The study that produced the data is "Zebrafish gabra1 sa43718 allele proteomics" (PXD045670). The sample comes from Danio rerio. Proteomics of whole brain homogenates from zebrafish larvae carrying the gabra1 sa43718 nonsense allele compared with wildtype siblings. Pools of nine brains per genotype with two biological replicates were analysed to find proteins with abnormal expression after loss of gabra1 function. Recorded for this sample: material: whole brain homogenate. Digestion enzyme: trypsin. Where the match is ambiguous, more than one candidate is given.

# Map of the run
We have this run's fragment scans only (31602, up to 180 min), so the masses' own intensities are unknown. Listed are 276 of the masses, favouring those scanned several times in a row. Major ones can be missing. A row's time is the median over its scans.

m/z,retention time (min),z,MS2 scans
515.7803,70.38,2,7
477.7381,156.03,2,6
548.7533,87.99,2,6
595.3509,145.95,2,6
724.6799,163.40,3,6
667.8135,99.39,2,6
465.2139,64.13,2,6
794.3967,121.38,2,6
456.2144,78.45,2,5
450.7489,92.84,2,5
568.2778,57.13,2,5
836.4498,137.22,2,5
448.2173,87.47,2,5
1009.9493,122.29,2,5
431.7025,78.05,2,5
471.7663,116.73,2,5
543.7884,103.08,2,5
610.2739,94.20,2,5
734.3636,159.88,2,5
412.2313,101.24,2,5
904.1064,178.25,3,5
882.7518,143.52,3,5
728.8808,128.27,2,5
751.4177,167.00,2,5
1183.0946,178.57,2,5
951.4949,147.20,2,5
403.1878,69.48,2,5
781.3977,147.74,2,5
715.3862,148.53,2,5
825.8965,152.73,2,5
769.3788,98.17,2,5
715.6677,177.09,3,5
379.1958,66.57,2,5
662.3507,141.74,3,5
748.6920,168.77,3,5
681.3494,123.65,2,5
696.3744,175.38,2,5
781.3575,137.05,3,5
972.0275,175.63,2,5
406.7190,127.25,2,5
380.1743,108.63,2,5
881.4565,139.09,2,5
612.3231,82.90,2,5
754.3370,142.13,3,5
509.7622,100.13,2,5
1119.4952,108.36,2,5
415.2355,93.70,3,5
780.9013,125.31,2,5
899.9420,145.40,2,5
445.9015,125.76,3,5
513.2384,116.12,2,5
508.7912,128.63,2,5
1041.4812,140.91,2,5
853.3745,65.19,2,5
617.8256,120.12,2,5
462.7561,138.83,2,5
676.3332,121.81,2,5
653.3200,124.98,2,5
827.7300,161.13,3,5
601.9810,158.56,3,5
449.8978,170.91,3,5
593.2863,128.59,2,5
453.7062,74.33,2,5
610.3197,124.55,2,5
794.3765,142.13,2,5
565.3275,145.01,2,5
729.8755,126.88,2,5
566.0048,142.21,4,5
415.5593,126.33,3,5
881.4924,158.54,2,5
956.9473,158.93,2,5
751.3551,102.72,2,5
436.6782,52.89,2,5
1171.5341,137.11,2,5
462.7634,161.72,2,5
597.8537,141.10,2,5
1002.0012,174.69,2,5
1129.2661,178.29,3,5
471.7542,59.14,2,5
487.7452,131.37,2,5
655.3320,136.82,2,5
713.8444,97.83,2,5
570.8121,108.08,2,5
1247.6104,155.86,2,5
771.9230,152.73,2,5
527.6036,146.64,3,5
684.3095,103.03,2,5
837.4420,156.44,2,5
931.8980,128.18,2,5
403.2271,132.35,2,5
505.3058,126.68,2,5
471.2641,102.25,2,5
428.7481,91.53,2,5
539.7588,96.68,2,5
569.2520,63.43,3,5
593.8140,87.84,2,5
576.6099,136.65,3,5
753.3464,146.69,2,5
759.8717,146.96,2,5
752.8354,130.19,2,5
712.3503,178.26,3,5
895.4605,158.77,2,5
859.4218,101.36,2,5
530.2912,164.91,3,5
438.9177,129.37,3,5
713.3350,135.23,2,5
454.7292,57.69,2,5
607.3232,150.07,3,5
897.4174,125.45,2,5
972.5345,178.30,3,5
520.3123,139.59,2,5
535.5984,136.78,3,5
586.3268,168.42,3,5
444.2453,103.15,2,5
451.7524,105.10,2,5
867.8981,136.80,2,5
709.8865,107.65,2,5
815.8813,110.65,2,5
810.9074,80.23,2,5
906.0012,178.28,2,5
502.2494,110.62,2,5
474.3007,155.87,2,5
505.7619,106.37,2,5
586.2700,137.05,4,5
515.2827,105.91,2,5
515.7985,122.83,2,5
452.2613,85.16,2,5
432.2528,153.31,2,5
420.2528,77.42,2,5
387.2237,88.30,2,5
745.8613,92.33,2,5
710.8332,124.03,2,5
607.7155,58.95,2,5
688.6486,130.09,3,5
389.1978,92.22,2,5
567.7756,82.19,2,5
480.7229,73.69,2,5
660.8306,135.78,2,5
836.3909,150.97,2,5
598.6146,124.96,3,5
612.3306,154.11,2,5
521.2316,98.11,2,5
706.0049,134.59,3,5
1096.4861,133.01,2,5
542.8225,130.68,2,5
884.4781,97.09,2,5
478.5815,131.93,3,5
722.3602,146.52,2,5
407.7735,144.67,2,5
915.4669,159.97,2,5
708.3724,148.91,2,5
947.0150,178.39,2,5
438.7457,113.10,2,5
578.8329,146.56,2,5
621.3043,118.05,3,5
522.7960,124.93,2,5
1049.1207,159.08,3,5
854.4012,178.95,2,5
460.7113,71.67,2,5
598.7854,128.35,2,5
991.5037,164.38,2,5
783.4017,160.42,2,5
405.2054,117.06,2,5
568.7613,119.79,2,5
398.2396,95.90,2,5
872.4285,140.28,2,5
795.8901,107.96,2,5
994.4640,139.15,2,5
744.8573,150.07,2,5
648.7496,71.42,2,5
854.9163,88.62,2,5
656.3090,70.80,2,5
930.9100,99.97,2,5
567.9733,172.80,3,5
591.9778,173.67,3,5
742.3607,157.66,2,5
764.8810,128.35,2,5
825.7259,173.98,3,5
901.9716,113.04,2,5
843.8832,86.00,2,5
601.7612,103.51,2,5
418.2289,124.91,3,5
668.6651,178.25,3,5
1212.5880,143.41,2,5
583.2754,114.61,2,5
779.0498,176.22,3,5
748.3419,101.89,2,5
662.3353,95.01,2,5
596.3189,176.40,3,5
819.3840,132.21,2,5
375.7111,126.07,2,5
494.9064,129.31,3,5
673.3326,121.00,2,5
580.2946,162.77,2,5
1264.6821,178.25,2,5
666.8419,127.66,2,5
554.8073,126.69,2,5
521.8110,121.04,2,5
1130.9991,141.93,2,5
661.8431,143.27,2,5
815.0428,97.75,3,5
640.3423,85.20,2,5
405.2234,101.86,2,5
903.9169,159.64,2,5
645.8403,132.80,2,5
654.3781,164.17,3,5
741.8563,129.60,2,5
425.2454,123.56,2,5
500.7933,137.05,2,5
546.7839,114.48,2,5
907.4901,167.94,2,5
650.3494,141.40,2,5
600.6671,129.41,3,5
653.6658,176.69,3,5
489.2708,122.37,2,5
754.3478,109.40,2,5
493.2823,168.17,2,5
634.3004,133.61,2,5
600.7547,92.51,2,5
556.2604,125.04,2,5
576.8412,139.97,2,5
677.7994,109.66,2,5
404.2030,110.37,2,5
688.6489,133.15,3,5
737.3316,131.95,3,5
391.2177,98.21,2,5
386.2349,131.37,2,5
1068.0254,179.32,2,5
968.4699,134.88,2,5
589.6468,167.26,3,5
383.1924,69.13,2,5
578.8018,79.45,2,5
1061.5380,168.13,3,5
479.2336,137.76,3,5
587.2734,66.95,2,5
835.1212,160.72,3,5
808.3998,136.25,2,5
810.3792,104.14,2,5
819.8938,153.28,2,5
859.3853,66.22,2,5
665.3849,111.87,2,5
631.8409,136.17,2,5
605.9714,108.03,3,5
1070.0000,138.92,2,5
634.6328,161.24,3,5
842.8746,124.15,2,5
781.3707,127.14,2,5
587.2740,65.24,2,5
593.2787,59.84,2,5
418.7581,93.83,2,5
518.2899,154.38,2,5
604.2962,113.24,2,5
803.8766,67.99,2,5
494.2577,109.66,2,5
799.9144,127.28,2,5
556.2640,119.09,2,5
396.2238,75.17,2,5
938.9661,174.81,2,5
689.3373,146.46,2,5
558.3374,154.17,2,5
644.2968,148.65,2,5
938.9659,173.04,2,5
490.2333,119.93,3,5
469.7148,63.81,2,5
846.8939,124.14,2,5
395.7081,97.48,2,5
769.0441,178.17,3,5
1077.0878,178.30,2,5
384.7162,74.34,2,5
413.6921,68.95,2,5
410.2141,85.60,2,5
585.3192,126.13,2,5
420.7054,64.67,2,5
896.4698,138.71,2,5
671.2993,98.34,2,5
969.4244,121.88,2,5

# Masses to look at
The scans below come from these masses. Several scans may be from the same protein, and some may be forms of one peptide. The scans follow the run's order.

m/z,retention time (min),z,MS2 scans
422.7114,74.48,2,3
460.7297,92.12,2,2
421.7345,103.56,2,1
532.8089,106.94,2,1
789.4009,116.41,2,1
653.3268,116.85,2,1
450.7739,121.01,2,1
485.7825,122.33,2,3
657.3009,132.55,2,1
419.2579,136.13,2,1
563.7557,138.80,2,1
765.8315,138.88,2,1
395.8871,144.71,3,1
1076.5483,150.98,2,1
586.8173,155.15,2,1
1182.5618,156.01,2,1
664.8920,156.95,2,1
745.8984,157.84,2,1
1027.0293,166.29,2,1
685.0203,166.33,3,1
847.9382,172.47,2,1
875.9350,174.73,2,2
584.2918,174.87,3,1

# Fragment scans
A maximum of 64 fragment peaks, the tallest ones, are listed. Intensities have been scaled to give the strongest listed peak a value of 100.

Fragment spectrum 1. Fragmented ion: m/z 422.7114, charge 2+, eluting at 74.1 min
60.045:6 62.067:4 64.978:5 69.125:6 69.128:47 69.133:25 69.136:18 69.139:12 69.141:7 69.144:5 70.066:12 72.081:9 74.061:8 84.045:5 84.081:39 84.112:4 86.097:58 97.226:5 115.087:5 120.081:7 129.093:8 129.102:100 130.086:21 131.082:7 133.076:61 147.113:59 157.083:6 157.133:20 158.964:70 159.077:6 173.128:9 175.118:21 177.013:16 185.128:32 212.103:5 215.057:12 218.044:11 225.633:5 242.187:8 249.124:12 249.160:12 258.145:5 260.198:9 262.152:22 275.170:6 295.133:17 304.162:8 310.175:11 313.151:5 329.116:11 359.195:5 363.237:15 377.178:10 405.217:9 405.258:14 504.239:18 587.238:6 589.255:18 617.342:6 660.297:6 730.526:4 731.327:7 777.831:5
Fragment assignments: 86.097 (Imm-L/I); 185.128 (b2); 262.152 (y2); 175.118 (y1); 157.133 (a2); 589.255 (y5); 295.133 (y5^2+); 70.066 (Imm-P); 377.178 (y3); 731.327 (y7); 60.045 (Imm-S); 660.297 (y6)
Sequence: IAAPDDSR
Confidence in the match: 0.99
From: Phosphorylase, glycogen, muscle b isoform X1 (pygmb, A0AC58FYK6)

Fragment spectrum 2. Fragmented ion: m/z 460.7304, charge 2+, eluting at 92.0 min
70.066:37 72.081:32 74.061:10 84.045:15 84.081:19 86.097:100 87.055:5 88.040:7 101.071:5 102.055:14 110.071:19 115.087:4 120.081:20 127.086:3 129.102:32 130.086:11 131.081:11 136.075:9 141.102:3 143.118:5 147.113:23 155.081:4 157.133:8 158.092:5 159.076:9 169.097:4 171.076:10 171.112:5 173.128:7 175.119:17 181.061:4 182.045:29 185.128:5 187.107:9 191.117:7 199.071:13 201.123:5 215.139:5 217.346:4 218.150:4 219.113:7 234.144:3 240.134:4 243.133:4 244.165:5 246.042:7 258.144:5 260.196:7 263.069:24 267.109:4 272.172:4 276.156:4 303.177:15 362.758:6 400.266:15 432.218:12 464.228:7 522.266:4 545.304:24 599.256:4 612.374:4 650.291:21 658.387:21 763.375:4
Fragment assignments: 86.097 (Imm-L/I); 263.069 (b2); 545.304 (y4); 658.387 (y5); 175.119 (y1); 84.045 (Imm-E-H2O); 303.177 (y2); 102.055 (Imm-E); 199.071 (b2-CH4SO); 432.218 (y3); 88.040 (a1); 101.071 (Imm-Q); 158.092 (y1-NH3)
Sequence: DM(ox)IIEQR
Confidence in the match: 0.99
From: Vigilin (hdlbpa, A0A8M2BDG6)

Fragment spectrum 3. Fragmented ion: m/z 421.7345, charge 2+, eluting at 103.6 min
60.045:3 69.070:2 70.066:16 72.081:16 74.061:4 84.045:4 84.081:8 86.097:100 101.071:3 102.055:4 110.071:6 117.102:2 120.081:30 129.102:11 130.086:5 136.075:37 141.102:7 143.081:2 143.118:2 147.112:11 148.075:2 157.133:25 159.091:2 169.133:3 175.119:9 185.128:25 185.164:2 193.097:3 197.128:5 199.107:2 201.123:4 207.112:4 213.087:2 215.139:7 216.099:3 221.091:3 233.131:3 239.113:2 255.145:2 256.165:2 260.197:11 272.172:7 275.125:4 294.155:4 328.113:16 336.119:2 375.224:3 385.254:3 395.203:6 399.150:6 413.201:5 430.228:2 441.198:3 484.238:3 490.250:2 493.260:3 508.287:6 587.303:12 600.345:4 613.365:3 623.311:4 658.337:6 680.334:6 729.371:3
Fragment assignments: 86.097 (Imm-L/I); 157.133 (a2); 185.128 (b2); 70.066 (Imm-P); 328.113 (PDD internal); 587.303 (y5); 129.102 (y1-H2O); 147.112 (y1); 260.197 (y2); 84.081 (Imm-K-NH3); 658.337 (y6); 399.150 (APDD internal); 130.086 (y1-NH3); 294.155 (y5^2+); 375.224 (y3); 441.198 (PDDI internal); 729.371 (y7); 143.081 (AA internal); 213.087 (PD internal); 490.250 (y4); 256.165 (b3)
Sequence: LAAPDDIK
Confidence in the match: 0.99
From: a variant or close relative of Phosphorylase, glycogen, muscle b isoform X1 (pygmb, A0AC58FYK6)

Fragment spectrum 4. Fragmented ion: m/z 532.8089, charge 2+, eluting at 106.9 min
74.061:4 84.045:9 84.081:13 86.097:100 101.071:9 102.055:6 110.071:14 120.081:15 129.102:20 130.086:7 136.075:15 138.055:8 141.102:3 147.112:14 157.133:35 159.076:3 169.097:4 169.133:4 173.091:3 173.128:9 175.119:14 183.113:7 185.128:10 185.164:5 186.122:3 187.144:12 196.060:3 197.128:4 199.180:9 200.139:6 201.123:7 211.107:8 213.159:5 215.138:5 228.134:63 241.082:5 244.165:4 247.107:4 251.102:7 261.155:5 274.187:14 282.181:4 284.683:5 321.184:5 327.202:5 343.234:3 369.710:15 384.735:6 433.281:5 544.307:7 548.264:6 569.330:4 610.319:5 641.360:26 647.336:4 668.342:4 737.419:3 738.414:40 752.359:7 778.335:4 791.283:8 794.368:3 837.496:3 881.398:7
Fragment assignments: 86.097 (Imm-L/I); 228.134 (b2); 738.414 (y7); 641.360 (y6); 129.102 (y1-H2O); 369.710 (y7^2+); 147.112 (y1); 84.081 (Imm-K-NH3); 211.107 (b2-NH3); 130.086 (y1-NH3); 544.307 (y5); 200.139 (a2); 261.155 (y2); 321.184 (y6^2+); 327.202 (b3); 197.128 (VP internal); 169.133 (VP-CO internal)
Sequence: INVPPPSVNK
Confidence in the match: 0.99
From: Vigilin (hdlbpa, A0A8M2BDG6)

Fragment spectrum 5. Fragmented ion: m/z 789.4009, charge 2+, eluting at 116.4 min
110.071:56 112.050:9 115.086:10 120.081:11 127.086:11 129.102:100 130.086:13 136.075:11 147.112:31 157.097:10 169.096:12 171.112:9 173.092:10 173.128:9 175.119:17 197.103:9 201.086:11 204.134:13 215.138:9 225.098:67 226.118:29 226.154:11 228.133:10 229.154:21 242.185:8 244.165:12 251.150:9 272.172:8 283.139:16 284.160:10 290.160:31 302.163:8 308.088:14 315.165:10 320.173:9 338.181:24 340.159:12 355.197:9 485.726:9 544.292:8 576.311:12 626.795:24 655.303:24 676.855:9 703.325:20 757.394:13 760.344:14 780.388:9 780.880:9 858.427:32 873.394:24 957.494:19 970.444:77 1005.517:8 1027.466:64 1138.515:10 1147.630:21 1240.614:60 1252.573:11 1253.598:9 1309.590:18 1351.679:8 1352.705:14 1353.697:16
Fragment assignments: 225.098 (b2); 1240.614 (y12); 110.071 (Imm-H); 858.427 (y8); 338.181 (b3); 957.494 (y9); 175.119 (y1); 1353.697 (y13); 284.160 (SVP internal); 780.880 (p-NH3^2+); 320.173 (b3-H2O); 780.388 (p-H2O^2+); 197.103 (a2); 272.172 (y2)
Sequence: HSLPADVPESSSVPR
Confidence in the match: 0.85
From: La-related protein 1B isoform X1 (larp1b, A0AB32TBB5)

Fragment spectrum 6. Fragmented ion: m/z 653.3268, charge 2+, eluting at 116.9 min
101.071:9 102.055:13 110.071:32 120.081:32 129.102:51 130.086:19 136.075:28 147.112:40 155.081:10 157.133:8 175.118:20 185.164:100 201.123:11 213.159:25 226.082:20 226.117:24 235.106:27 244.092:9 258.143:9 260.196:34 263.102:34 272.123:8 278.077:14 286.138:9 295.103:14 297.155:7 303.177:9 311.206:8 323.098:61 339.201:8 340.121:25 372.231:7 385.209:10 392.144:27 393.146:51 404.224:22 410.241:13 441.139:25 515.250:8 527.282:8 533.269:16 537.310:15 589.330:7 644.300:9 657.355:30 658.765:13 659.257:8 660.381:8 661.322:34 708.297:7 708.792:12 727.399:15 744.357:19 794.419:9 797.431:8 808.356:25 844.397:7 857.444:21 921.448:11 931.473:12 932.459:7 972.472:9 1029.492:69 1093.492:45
Fragment assignments: 185.164 (a2); 1029.492 (y10-CH4SO); 1093.492 (y10); 661.322 (y6); 213.159 (b2); 808.356 (y7); 404.224 (y4); 857.444 (y8-CH4SO); 175.118 (y1); 744.357 (y7-CH4SO); 533.269 (y5); 102.055 (Imm-E); 921.448 (y8); 385.209 (b4); 286.138 (GDL internal); 303.177 (y3); 101.071 (Imm-Q); 644.300 (y6-NH3); 972.472 (y9-CH4SO); 272.123 (VGD internal); 515.250 (y5-H2O)
Sequence: LVGDLM(ox)QETGAR
Confidence in the match: 0.99
From: Vigilin (hdlbpa, A0A8M2BDG6)

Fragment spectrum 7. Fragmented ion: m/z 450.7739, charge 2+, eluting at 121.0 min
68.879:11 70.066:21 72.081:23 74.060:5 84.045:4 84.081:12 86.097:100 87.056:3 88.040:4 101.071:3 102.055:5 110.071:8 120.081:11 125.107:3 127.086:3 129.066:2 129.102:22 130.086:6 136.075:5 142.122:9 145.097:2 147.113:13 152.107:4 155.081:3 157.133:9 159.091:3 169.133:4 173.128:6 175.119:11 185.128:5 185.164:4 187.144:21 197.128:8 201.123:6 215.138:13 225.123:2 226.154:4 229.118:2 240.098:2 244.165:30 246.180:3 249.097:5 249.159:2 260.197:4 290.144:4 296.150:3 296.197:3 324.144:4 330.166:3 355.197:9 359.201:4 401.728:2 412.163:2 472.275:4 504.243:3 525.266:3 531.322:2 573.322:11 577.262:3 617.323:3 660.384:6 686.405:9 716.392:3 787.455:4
Fragment assignments: 86.097 (Imm-L/I); 244.165 (y2); 72.081 (Imm-V); 129.102 (y1-H2O); 187.144 (a2); 70.066 (Imm-P); 215.138 (b2); 147.113 (y1); 84.081 (Imm-K-NH3); 573.322 (y5); 686.405 (y6); 355.197 (y3-H2O); 197.128 (b2-H2O); 201.123 (TV internal); 130.086 (y1-NH3); 173.128 (TV-CO internal); 102.055 (Imm-E); 74.060 (Imm-T); 84.045 (Imm-E-H2O); 787.455 (y7); 226.154 (y2-H2O); 472.275 (y4); 330.166 (TVE internal); 229.118 (VE internal)
Sequence: LTITVEPK
Confidence in the match: 0.99
From: Vigilin (hdlbpa, A0A8M2BDG6)

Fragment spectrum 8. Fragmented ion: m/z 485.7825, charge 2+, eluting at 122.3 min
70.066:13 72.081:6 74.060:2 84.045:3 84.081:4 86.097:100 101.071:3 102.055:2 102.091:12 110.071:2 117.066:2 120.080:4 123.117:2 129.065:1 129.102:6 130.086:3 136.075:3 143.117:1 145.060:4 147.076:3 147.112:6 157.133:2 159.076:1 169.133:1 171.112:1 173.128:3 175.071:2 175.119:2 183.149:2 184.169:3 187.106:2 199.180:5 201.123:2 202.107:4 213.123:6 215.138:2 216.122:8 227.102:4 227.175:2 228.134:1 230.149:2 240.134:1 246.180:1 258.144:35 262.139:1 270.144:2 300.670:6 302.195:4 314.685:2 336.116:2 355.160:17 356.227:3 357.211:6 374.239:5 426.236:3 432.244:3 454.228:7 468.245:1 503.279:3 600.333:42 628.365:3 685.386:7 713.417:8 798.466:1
Fragment assignments: 86.097 (Imm-L/I); 600.333 (y5); 258.144 (b3); 355.160 (PEQ internal); 70.066 (Imm-P); 713.417 (y6); 454.228 (PEQV internal); 300.670 (y5^2+); 129.102 (y1-H2O); 357.211 (y6^2+); 147.112 (y1); 72.081 (Imm-V); 199.180 (LL-CO internal); 374.239 (y3); 227.102 (PE internal); 84.081 (Imm-K-NH3); 145.060 (b2); 356.227 (y3-H2O); 130.086 (y1-NH3); 503.279 (y4); 101.071 (Imm-Q); 84.045 (Imm-E-H2O); 102.055 (Imm-E); 230.149 (a3); 117.066 (a2); 227.175 (LL internal); 468.245 (LPEQ internal); 143.117 (GL-CO internal); 246.180 (y2); 240.134 (b3-H2O); 171.112 (GL internal); 228.134 (QV internal)
Sequence: SGLLPEQVK
Confidence in the match: 0.99
From: Vigilin (hdlbpa, A0A8M2BDG6)

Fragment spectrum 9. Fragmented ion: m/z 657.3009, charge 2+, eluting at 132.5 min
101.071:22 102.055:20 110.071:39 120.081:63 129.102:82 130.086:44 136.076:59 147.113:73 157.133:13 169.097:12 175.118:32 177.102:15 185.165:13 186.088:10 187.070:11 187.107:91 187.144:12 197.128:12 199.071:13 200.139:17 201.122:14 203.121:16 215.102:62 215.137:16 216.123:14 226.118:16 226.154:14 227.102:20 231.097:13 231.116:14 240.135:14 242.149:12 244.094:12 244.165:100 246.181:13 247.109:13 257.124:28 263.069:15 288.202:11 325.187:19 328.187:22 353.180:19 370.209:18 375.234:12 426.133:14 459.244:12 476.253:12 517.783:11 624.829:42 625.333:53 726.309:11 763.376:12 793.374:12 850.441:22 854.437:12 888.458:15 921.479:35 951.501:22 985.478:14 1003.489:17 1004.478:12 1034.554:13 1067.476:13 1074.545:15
Fragment assignments: 244.165 (y2); 129.102 (y1-H2O); 147.113 (y1); 136.076 (Imm-Y); 130.086 (y1-NH3); 102.055 (Imm-E); 888.458 (y8); 263.069 (b2); 426.133 (b3); 226.154 (y2-H2O); 199.071 (b2-CH4SO)
Sequence: M(ox)DYTEISVDPK
Confidence in the match: 0.90
From: Vigilin (hdlbpa, A0A8M2BDG6)

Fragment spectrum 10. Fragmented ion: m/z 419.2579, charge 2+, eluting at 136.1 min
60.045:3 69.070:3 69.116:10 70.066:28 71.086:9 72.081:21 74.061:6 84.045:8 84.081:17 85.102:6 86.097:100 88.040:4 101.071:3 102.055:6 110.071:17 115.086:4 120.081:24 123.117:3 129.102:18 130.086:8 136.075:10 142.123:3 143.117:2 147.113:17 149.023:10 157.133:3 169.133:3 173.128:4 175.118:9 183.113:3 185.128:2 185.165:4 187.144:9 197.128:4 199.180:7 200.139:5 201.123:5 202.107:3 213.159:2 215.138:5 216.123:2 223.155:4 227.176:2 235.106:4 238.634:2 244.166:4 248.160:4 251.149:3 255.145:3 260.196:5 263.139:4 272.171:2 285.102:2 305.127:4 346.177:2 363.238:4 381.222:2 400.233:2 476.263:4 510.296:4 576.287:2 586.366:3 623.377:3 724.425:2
Fragment assignments: 86.097 (Imm-L/I); 129.102 (y1-H2O); 84.081 (Imm-K-NH3); 147.113 (y1); 136.075 (Imm-Y); 187.144 (a2); 130.086 (y1-NH3); 74.061 (Imm-T); 215.138 (b2); 260.196 (y2); 510.296 (y4); 197.128 (b2-H2O); 623.377 (y5); 60.045 (Imm-S); 724.425 (y6)
Sequence: LTISYLK
Confidence in the match: 0.90
Close rivals: ITYSILK 0.05
From: Neuronal PAS domain-containing protein 3 (npas3, A0A8M6YVR3)

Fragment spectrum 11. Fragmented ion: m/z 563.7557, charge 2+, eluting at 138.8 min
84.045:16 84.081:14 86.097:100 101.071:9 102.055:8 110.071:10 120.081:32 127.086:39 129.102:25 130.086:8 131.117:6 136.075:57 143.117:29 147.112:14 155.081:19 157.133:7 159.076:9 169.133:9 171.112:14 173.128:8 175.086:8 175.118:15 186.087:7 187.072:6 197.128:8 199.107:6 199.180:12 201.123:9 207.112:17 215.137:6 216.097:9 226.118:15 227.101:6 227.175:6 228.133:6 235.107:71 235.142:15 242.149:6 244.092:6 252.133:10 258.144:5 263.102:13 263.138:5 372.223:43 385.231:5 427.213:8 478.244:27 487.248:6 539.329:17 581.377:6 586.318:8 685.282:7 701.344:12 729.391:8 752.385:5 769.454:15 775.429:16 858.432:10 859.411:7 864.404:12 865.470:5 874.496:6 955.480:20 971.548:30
Fragment assignments: 235.107 (a2); 136.075 (Imm-Y); 372.223 (y3); 120.081 (Imm-F); 129.102 (y1-H2O); 84.045 (Imm-Q-NH3); 147.112 (y1); 84.081 (Imm-K-NH3); 263.102 (b2); 864.404 (y7); 701.344 (y6); 101.071 (Imm-Q); 586.318 (y5); 130.086 (y1-NH3); 487.248 (y4); 258.144 (y2-NH3)
Sequence: DFYDVDPQK
Confidence in the match: 0.99
From: Phosphorylase, glycogen, muscle b isoform X1 (pygmb, A0AC58FYK6)

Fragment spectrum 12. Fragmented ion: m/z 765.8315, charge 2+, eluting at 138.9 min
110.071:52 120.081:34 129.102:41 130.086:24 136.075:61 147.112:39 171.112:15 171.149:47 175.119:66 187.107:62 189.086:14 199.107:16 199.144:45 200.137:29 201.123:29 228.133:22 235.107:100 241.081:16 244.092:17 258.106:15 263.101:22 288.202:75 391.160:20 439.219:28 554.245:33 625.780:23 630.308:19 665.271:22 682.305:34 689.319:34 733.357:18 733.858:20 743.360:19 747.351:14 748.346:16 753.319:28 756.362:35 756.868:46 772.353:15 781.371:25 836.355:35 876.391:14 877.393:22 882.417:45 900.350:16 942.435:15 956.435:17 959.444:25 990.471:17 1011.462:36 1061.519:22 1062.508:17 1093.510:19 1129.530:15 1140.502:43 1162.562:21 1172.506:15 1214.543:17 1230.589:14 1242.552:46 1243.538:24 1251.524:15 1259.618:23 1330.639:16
Fragment assignments: 235.107 (a2); 136.075 (Imm-Y); 882.417 (y7); 1140.502 (y9); 129.102 (y1-H2O); 147.112 (y1); 1011.462 (y8); 682.305 (y5); 120.081 (Imm-F); 554.245 (y4); 439.219 (y3); 781.371 (y6); 130.086 (y1-NH3); 625.780 (y10-H2O^2+); 665.271 (y5-NH3); 263.101 (b2); 391.160 (b3); 1251.524 (y10-NH3)
Sequence: DFQEETVQDYEK
Confidence in the match: 0.99
From: La-related protein 1B isoform X1 (larp1b, A0AB32TBB5)

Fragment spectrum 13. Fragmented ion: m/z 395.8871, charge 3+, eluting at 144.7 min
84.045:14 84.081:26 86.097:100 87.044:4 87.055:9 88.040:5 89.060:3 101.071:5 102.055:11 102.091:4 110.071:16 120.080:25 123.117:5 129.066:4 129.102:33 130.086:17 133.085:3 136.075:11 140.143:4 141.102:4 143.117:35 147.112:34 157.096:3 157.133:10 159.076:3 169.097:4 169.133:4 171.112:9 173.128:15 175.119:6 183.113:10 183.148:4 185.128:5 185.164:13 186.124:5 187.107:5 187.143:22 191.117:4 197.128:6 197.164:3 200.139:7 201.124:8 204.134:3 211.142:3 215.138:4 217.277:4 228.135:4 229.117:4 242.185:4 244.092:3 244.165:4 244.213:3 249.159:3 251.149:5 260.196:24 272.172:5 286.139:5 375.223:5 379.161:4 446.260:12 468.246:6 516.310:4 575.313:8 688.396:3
Fragment assignments: 86.097 (Imm-L/I); 143.117 (a2); 147.112 (y1); 129.102 (y1-H2O); 84.081 (Imm-K-NH3); 260.196 (y2); 130.086 (y1-NH3); 84.045 (Imm-E-H2O); 446.260 (y4); 102.055 (Imm-E); 171.112 (b2); 87.055 (Imm-N); 88.040 (Imm-D); 375.223 (y3); 286.139 (GVE internal); 228.135 (AGV internal); 242.185 (y2-H2O)
Sequence: GLAGVENVADLK
Confidence in the match: 0.90
From: Phosphorylase, glycogen, muscle b isoform X1 (pygmb, A0AC58FYK6)

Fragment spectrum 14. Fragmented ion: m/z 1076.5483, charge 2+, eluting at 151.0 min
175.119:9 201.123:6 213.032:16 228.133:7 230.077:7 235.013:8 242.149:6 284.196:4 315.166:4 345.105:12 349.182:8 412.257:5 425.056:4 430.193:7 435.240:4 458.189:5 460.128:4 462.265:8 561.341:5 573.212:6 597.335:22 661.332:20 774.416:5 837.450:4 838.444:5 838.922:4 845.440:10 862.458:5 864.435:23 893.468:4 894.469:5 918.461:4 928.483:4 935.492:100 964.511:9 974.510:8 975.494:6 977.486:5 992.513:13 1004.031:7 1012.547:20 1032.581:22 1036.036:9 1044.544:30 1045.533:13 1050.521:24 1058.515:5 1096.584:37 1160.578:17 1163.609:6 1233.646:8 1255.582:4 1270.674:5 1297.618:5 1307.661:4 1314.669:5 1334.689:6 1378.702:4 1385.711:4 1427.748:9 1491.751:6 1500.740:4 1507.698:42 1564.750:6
Fragment assignments: 1096.584 (y10-CH4SO); 1044.544 (p-CH4SO^2+); 597.335 (y5-CH4SO); 661.332 (y5); 1160.578 (y10); 992.513 (b9); 1045.533 (y9-H2O); 845.440 (y7); 175.119 (y1); 1233.646 (y11-CH4SO); 974.510 (b9-H2O); 1491.751 (b14); 975.494 (b9-NH3); 1334.689 (y12-CH4SO); 774.416 (y6); 838.444 (b8-NH3); 1314.669 (b13-CH4SO); 1297.618 (y11); 412.257 (b4); 837.450 (b8-H2O); 1307.661 (b12); 284.196 (b3); 435.240 (y3); 1378.702 (b13)
Sequence: VAIQLNDTHPAM(ox)AIPELM(ox)R
Confidence in the match: 0.99
From: Phosphorylase, glycogen, muscle b isoform X1 (pygmb, A0AC58FYK6)

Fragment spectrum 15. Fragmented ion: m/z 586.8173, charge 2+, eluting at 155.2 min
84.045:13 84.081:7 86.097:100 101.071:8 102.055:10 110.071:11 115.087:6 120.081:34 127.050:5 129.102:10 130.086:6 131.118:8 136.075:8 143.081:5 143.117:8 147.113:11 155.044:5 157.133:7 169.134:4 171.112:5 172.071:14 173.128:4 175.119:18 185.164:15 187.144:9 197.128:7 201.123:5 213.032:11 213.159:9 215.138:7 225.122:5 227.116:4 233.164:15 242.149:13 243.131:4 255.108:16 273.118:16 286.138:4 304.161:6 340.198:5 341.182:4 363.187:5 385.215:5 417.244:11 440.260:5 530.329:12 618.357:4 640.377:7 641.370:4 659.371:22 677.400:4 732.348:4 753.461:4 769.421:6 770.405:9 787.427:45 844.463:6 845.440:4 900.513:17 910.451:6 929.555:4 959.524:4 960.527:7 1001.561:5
Fragment assignments: 86.097 (Imm-L/I); 787.427 (y6); 659.371 (y5); 175.119 (y1); 900.513 (y7); 255.108 (b3-H2O); 273.118 (b3); 172.071 (b2); 84.045 (Imm-E-H2O); 242.149 (LQ internal); 530.329 (y4); 417.244 (y3); 102.055 (Imm-E); 770.405 (y6-NH3); 187.144 (TL-CO internal); 101.071 (Imm-Q); 215.138 (TL internal); 197.128 (TL-H2O internal); 769.421 (y6-H2O); 304.161 (y2); 385.215 (y6-H2O^2+); 1001.561 (y8); 155.044 (b2-NH3); 225.122 (EI-H2O internal); 243.131 (EI internal)
Sequence: GNTLQEILER
Confidence in the match: 0.99
From: Vigilin (hdlbpa, A0A8M2BDG6)
Looks chimeric with: ILHELAQEALSIHGVK [z=3] - 147.113 (y1); 440.260 (y4); 640.377 (y6); 677.400 (b6); 753.461 (y7)

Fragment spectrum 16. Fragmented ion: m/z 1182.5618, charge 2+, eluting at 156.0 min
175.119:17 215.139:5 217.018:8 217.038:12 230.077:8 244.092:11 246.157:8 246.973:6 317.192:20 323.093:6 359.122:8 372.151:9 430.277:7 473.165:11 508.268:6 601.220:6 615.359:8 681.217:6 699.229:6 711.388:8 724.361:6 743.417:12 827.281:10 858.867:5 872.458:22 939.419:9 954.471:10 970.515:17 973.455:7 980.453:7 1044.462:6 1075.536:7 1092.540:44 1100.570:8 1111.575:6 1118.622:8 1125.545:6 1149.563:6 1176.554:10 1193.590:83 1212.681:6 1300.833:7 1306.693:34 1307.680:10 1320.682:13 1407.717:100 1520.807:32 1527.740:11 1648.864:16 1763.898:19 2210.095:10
Fragment assignments: 1407.717 (y13); 1193.590 (y11); 1092.540 (y10); 1520.807 (y14); 872.458 (y8); 317.192 (y3); 1763.898 (y16); 175.119 (y1); 1648.864 (y15); 743.417 (y7); 473.165 (b4); 244.092 (EN internal); 1176.554 (y11-NH3); 827.281 (b7-NH3); 372.151 (ENQ internal); 246.157 (y2); 359.122 (b3); 615.359 (y6); 230.077 (b2); 430.277 (y4); 601.220 (b5); 699.229 (b6-NH3); 1125.545 (y20^2+); 215.139 (IT internal)
Sequence: NDENQDQITITGYEQNAIAAR
Confidence in the match: 0.99
From: Vigilin (hdlbpa, A0A8M2BDG6)

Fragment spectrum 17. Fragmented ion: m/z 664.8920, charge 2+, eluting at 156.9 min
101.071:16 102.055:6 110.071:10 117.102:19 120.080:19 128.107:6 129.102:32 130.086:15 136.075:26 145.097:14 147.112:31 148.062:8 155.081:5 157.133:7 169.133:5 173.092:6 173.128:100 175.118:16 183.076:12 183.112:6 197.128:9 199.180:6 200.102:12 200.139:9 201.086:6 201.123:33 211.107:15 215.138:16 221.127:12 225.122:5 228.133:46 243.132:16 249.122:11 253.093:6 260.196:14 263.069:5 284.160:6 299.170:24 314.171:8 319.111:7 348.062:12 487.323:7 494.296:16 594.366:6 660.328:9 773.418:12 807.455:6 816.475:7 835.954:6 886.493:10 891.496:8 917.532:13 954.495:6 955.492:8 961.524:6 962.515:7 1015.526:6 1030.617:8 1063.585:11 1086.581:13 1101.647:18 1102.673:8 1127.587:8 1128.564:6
Fragment assignments: 228.133 (b2); 129.102 (y1-H2O); 147.112 (y1); 299.170 (b3); 1101.647 (y10); 101.071 (Imm-Q); 130.086 (y1-NH3); 211.107 (b2-NH3); 260.196 (y2); 917.532 (y8); 200.139 (a2); 1030.617 (y9); 487.323 (y4); 816.475 (y7)
Sequence: VQALTTDINLIK
Confidence in the match: 0.99
From: La-related protein 1B isoform X1 (larp1b, A0AB32TBB5)

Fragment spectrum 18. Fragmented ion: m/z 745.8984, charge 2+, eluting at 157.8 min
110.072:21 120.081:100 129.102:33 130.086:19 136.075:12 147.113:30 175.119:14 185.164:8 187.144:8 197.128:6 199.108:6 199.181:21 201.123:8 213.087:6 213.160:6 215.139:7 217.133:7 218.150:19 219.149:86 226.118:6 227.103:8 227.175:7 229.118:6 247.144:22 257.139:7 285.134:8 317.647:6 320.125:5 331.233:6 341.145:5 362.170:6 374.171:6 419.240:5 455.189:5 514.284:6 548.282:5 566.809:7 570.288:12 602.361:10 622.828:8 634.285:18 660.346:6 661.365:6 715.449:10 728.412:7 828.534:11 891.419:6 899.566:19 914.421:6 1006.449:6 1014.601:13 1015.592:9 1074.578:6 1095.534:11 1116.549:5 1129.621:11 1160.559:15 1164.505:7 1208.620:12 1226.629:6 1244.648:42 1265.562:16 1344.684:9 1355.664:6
Fragment assignments: 120.081 (Imm-F); 219.149 (a2); 1244.648 (y11); 129.102 (y1-H2O); 147.113 (y1); 247.144 (b2); 199.181 (LI-CO internal); 218.150 (y2); 899.566 (y8); 130.086 (y1-NH3); 1160.559 (b10); 1014.601 (y9); 1129.621 (y10); 828.534 (y7); 602.361 (y5); 715.449 (y6); 1344.684 (b12); 201.123 (y2-NH3); 622.828 (y11^2+); 227.175 (LI internal); 1226.629 (y11-H2O); 362.170 (b3); 229.118 (DI internal); 331.233 (y3)
Sequence: FVDDDALIRDIAK
Confidence in the match: 0.99
From: Phosphorylase, glycogen, muscle b isoform X1 (pygmb, A0AC58FYK6)

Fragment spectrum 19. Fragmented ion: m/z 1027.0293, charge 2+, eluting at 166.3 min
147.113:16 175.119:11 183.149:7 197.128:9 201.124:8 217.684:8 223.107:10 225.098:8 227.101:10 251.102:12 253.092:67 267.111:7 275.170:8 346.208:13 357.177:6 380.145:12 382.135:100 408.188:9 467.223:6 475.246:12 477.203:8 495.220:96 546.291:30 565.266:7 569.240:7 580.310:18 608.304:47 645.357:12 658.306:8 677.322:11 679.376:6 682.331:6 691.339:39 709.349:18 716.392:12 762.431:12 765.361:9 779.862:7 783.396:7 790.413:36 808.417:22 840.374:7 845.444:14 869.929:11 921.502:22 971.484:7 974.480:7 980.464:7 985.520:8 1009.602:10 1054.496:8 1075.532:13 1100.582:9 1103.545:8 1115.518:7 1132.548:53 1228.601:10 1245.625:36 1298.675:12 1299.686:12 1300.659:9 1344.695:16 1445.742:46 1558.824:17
Fragment assignments: 382.135 (b3); 495.220 (b4); 253.092 (b2); 1132.548 (y11); 608.304 (b5); 1445.742 (y14); 691.339 (b6-H2O); 1245.625 (y12); 790.413 (b7-H2O); 546.291 (y5); 921.502 (b8); 808.417 (b7); 580.310 (a5); 709.349 (b6); 1558.824 (y15); 1344.695 (y13); 147.113 (y1); 845.444 (y8); 1075.532 (y10); 346.208 (y3); 716.392 (y7); 645.357 (y6); 475.246 (y4); 1228.601 (y12-NH3); 201.124 (TV internal); 477.203 (b4-H2O); 275.170 (y2); 225.098 (a2); 1115.518 (y11-NH3); 974.480 (y9); 467.223 (a4)
Sequence: DHELITVIGTEEAVAEAQK
Confidence in the match: 0.99
From: Vigilin (hdlbpa, A0A8M2BDG6)

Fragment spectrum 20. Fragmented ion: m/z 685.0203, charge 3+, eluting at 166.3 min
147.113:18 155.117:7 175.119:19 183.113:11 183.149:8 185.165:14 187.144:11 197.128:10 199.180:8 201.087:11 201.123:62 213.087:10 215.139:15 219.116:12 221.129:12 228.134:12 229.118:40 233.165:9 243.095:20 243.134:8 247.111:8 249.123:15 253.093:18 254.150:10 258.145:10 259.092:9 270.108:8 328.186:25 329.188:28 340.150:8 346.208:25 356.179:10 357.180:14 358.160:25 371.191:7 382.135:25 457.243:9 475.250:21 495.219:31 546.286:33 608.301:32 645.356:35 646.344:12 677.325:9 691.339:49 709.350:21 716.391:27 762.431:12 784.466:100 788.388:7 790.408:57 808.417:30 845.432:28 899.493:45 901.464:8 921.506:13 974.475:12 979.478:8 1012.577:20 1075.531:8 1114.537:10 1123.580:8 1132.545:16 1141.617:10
Same neutral mass as scan 19, at another charge and at about the same time. Shared peaks include that scan's y4, y5, y6, y7, y8, y9, y10 and y11.
Fragment assignments: 201.123 (TV internal); 790.408 (b7-H2O); 691.339 (b6-H2O); 645.356 (y6); 546.286 (y5); 608.301 (b5); 495.219 (b4); 808.417 (b7); 845.432 (y8); 716.391 (y7); 346.208 (y3); 382.135 (b3); 709.350 (b6); 475.250 (y4); 147.113 (y1); 253.093 (b2); 1132.545 (y11); 215.139 (IT internal); 921.506 (b8); 974.475 (y9); 183.113 (TV-H2O internal); 187.144 (IT-CO internal); 201.087 (EA internal); 258.145 (y2-NH3); 197.128 (IT-H2O internal); 1114.537 (y11-H2O); 259.092 (EE internal); 457.243 (y4-H2O); 1075.531 (y10); 243.134 (EL internal); 371.191 (EAVA internal)
Sequence: DHELITVIGTEEAVAEAQK
Confidence in the match: 0.99
From: Vigilin (hdlbpa, A0A8M2BDG6)

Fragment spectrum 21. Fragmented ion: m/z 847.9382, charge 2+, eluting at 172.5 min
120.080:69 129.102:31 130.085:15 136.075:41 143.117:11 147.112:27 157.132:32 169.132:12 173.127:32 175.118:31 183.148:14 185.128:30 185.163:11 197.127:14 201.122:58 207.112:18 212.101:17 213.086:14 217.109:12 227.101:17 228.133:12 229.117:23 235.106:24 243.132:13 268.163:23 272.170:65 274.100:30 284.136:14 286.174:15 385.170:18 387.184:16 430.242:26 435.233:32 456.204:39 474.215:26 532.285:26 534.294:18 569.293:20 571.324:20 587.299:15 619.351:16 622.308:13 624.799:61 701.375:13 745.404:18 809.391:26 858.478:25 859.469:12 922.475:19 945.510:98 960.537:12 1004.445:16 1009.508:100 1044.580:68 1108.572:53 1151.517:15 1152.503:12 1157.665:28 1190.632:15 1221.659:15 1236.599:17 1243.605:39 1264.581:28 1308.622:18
Fragment assignments: 1009.508 (y8); 945.510 (y8-CH4SO); 1044.580 (y9-CH4SO); 272.170 (y2); 201.122 (b2); 1108.572 (y9); 136.075 (Imm-Y); 456.204 (b5-H2O); 1243.605 (b12-NH3); 435.233 (y3); 173.127 (a2); 175.118 (y1); 274.100 (SDA internal); 1157.665 (y10-CH4SO); 809.391 (y6); 474.215 (b5); 858.478 (y7-CH4SO); 569.293 (b6-H2O); 922.475 (y7); 385.170 (b4-H2O); 534.294 (y4); 387.184 (LSDA internal); 587.299 (b6); 1221.659 (y10)
Sequence: SLSDALVSLQM(ox)VYPR
Confidence in the match: 0.90
From: Nck-associated protein 1 (nckap1, B0S6R1)

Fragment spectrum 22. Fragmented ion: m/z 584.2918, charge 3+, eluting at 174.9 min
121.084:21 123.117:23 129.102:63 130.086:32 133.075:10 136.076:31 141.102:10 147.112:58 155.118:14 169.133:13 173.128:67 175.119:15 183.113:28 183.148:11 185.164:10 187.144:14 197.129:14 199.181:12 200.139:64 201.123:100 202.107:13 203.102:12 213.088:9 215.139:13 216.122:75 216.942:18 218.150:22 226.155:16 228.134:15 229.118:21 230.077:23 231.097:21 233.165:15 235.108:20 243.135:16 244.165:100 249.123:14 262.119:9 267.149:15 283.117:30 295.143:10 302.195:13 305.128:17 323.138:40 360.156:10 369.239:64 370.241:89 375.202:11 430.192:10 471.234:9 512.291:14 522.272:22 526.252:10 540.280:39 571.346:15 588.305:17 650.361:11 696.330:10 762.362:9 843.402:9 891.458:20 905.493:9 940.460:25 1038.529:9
Fragment assignments: 244.165 (y2); 201.123 (b2); 173.128 (a2); 129.102 (y1-H2O); 147.112 (y1); 130.086 (y1-NH3); 183.113 (b2-H2O); 226.155 (y2-H2O); 571.346 (y5); 526.252 (b5-NH3); 430.192 (b4)
Sequence: SLDNIVEDFM(ox)IVDPK
Confidence in the match: 0.90
From: Vigilin (hdlbpa, A0A8M2BDG6)

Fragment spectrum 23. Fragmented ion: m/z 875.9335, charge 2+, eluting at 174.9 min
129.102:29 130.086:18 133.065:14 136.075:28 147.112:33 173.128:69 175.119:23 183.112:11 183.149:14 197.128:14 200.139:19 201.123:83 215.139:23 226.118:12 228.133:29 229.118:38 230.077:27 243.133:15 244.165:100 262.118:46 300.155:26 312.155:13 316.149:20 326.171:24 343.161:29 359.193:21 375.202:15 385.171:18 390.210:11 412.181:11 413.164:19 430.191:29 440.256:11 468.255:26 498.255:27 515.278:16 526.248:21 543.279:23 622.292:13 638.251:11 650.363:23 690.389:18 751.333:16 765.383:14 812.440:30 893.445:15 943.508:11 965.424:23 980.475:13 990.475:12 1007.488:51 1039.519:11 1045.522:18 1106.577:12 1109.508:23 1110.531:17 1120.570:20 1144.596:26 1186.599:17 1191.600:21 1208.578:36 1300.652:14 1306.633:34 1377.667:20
Same neutral mass as scan 22, in a different charge state and at about the same time. The peaks in common include scan 22's b2, b4, y1 and y2.
Fragment assignments: 244.165 (y2); 201.123 (b2); 173.128 (a2); 1208.578 (y10); 147.112 (y1); 129.102 (y1-H2O); 343.161 (LDN internal); 430.191 (b4); 543.279 (b5); 1109.508 (y9); 526.248 (b5-NH3); 359.193 (y3); 316.149 (b3); 413.164 (b4-NH3); 1045.522 (y9-CH4SO); 130.086 (y1-NH3); 515.278 (a5); 980.475 (y8); 312.155 (VDP internal); 412.181 (b4-H2O); 183.112 (b2-H2O)
Sequence: SLDNIVEDFM(ox)IVDPK
Confidence in the match: 0.99
From: Vigilin (hdlbpa, A0A8M2BDG6)

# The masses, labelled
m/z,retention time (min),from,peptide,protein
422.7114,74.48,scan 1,IAAPDDSR,pygmb
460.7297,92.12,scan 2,DM(ox)IIEQR,hdlbpa
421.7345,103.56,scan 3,LAAPDDIK,a variant or close relative of pygmb
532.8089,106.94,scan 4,INVPPPSVNK,hdlbpa
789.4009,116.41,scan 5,HSLPADVPESSSVPR,larp1b
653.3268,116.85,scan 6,LVGDLM(ox)QETGAR,hdlbpa
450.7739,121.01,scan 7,LTITVEPK,hdlbpa
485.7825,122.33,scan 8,SGLLPEQVK,hdlbpa
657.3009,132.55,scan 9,M(ox)DYTEISVDPK,hdlbpa
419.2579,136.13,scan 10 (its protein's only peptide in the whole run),LTISYLK,npas3 (rests on one peptide)
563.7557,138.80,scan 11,DFYDVDPQK,pygmb
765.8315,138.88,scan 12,DFQEETVQDYEK,larp1b
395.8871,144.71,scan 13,GLAGVENVADLK,pygmb
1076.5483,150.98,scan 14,VAIQLNDTHPAM(ox)AIPELM(ox)R,pygmb
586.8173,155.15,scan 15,GNTLQEILER,hdlbpa
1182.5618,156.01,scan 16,NDENQDQITITGYEQNAIAAR,hdlbpa
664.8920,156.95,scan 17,VQALTTDINLIK,larp1b
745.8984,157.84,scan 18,FVDDDALIRDIAK,pygmb
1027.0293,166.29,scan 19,DHELITVIGTEEAVAEAQK,hdlbpa
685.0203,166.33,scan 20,DHELITVIGTEEAVAEAQK,hdlbpa
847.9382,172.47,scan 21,SLSDALVSLQM(ox)VYPR,nckap1
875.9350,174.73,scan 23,SLDNIVEDFM(ox)IVDPK,hdlbpa
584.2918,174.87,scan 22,SLDNIVEDFM(ox)IVDPK,hdlbpa

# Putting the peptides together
- Scans 1, 3, 11, 13, 14 and 18: 6 peptides of Phosphorylase, glycogen, muscle b isoform X1 (pygmb, A0AC58FYK6) or of its close relatives.
- Scans 2, 4, 6, 7, 8, 9, 15, 16, 19, 20, 22 and 23: 10 peptides of Vigilin (hdlbpa, A0A8M2BDG6). These scans cover residues 17-25, 247-268, 318-327, 438-448, 514-520, 773-791, 799-813, 1054-1061 and 1091-1111 of its 1272 residues.
- Scans 5, 12 and 17: 3 peptides of La-related protein 1B isoform X1 (larp1b, A0AB32TBB5). These scans cover residues 367-378, 738-752 and 949-960 of its 1129 residues.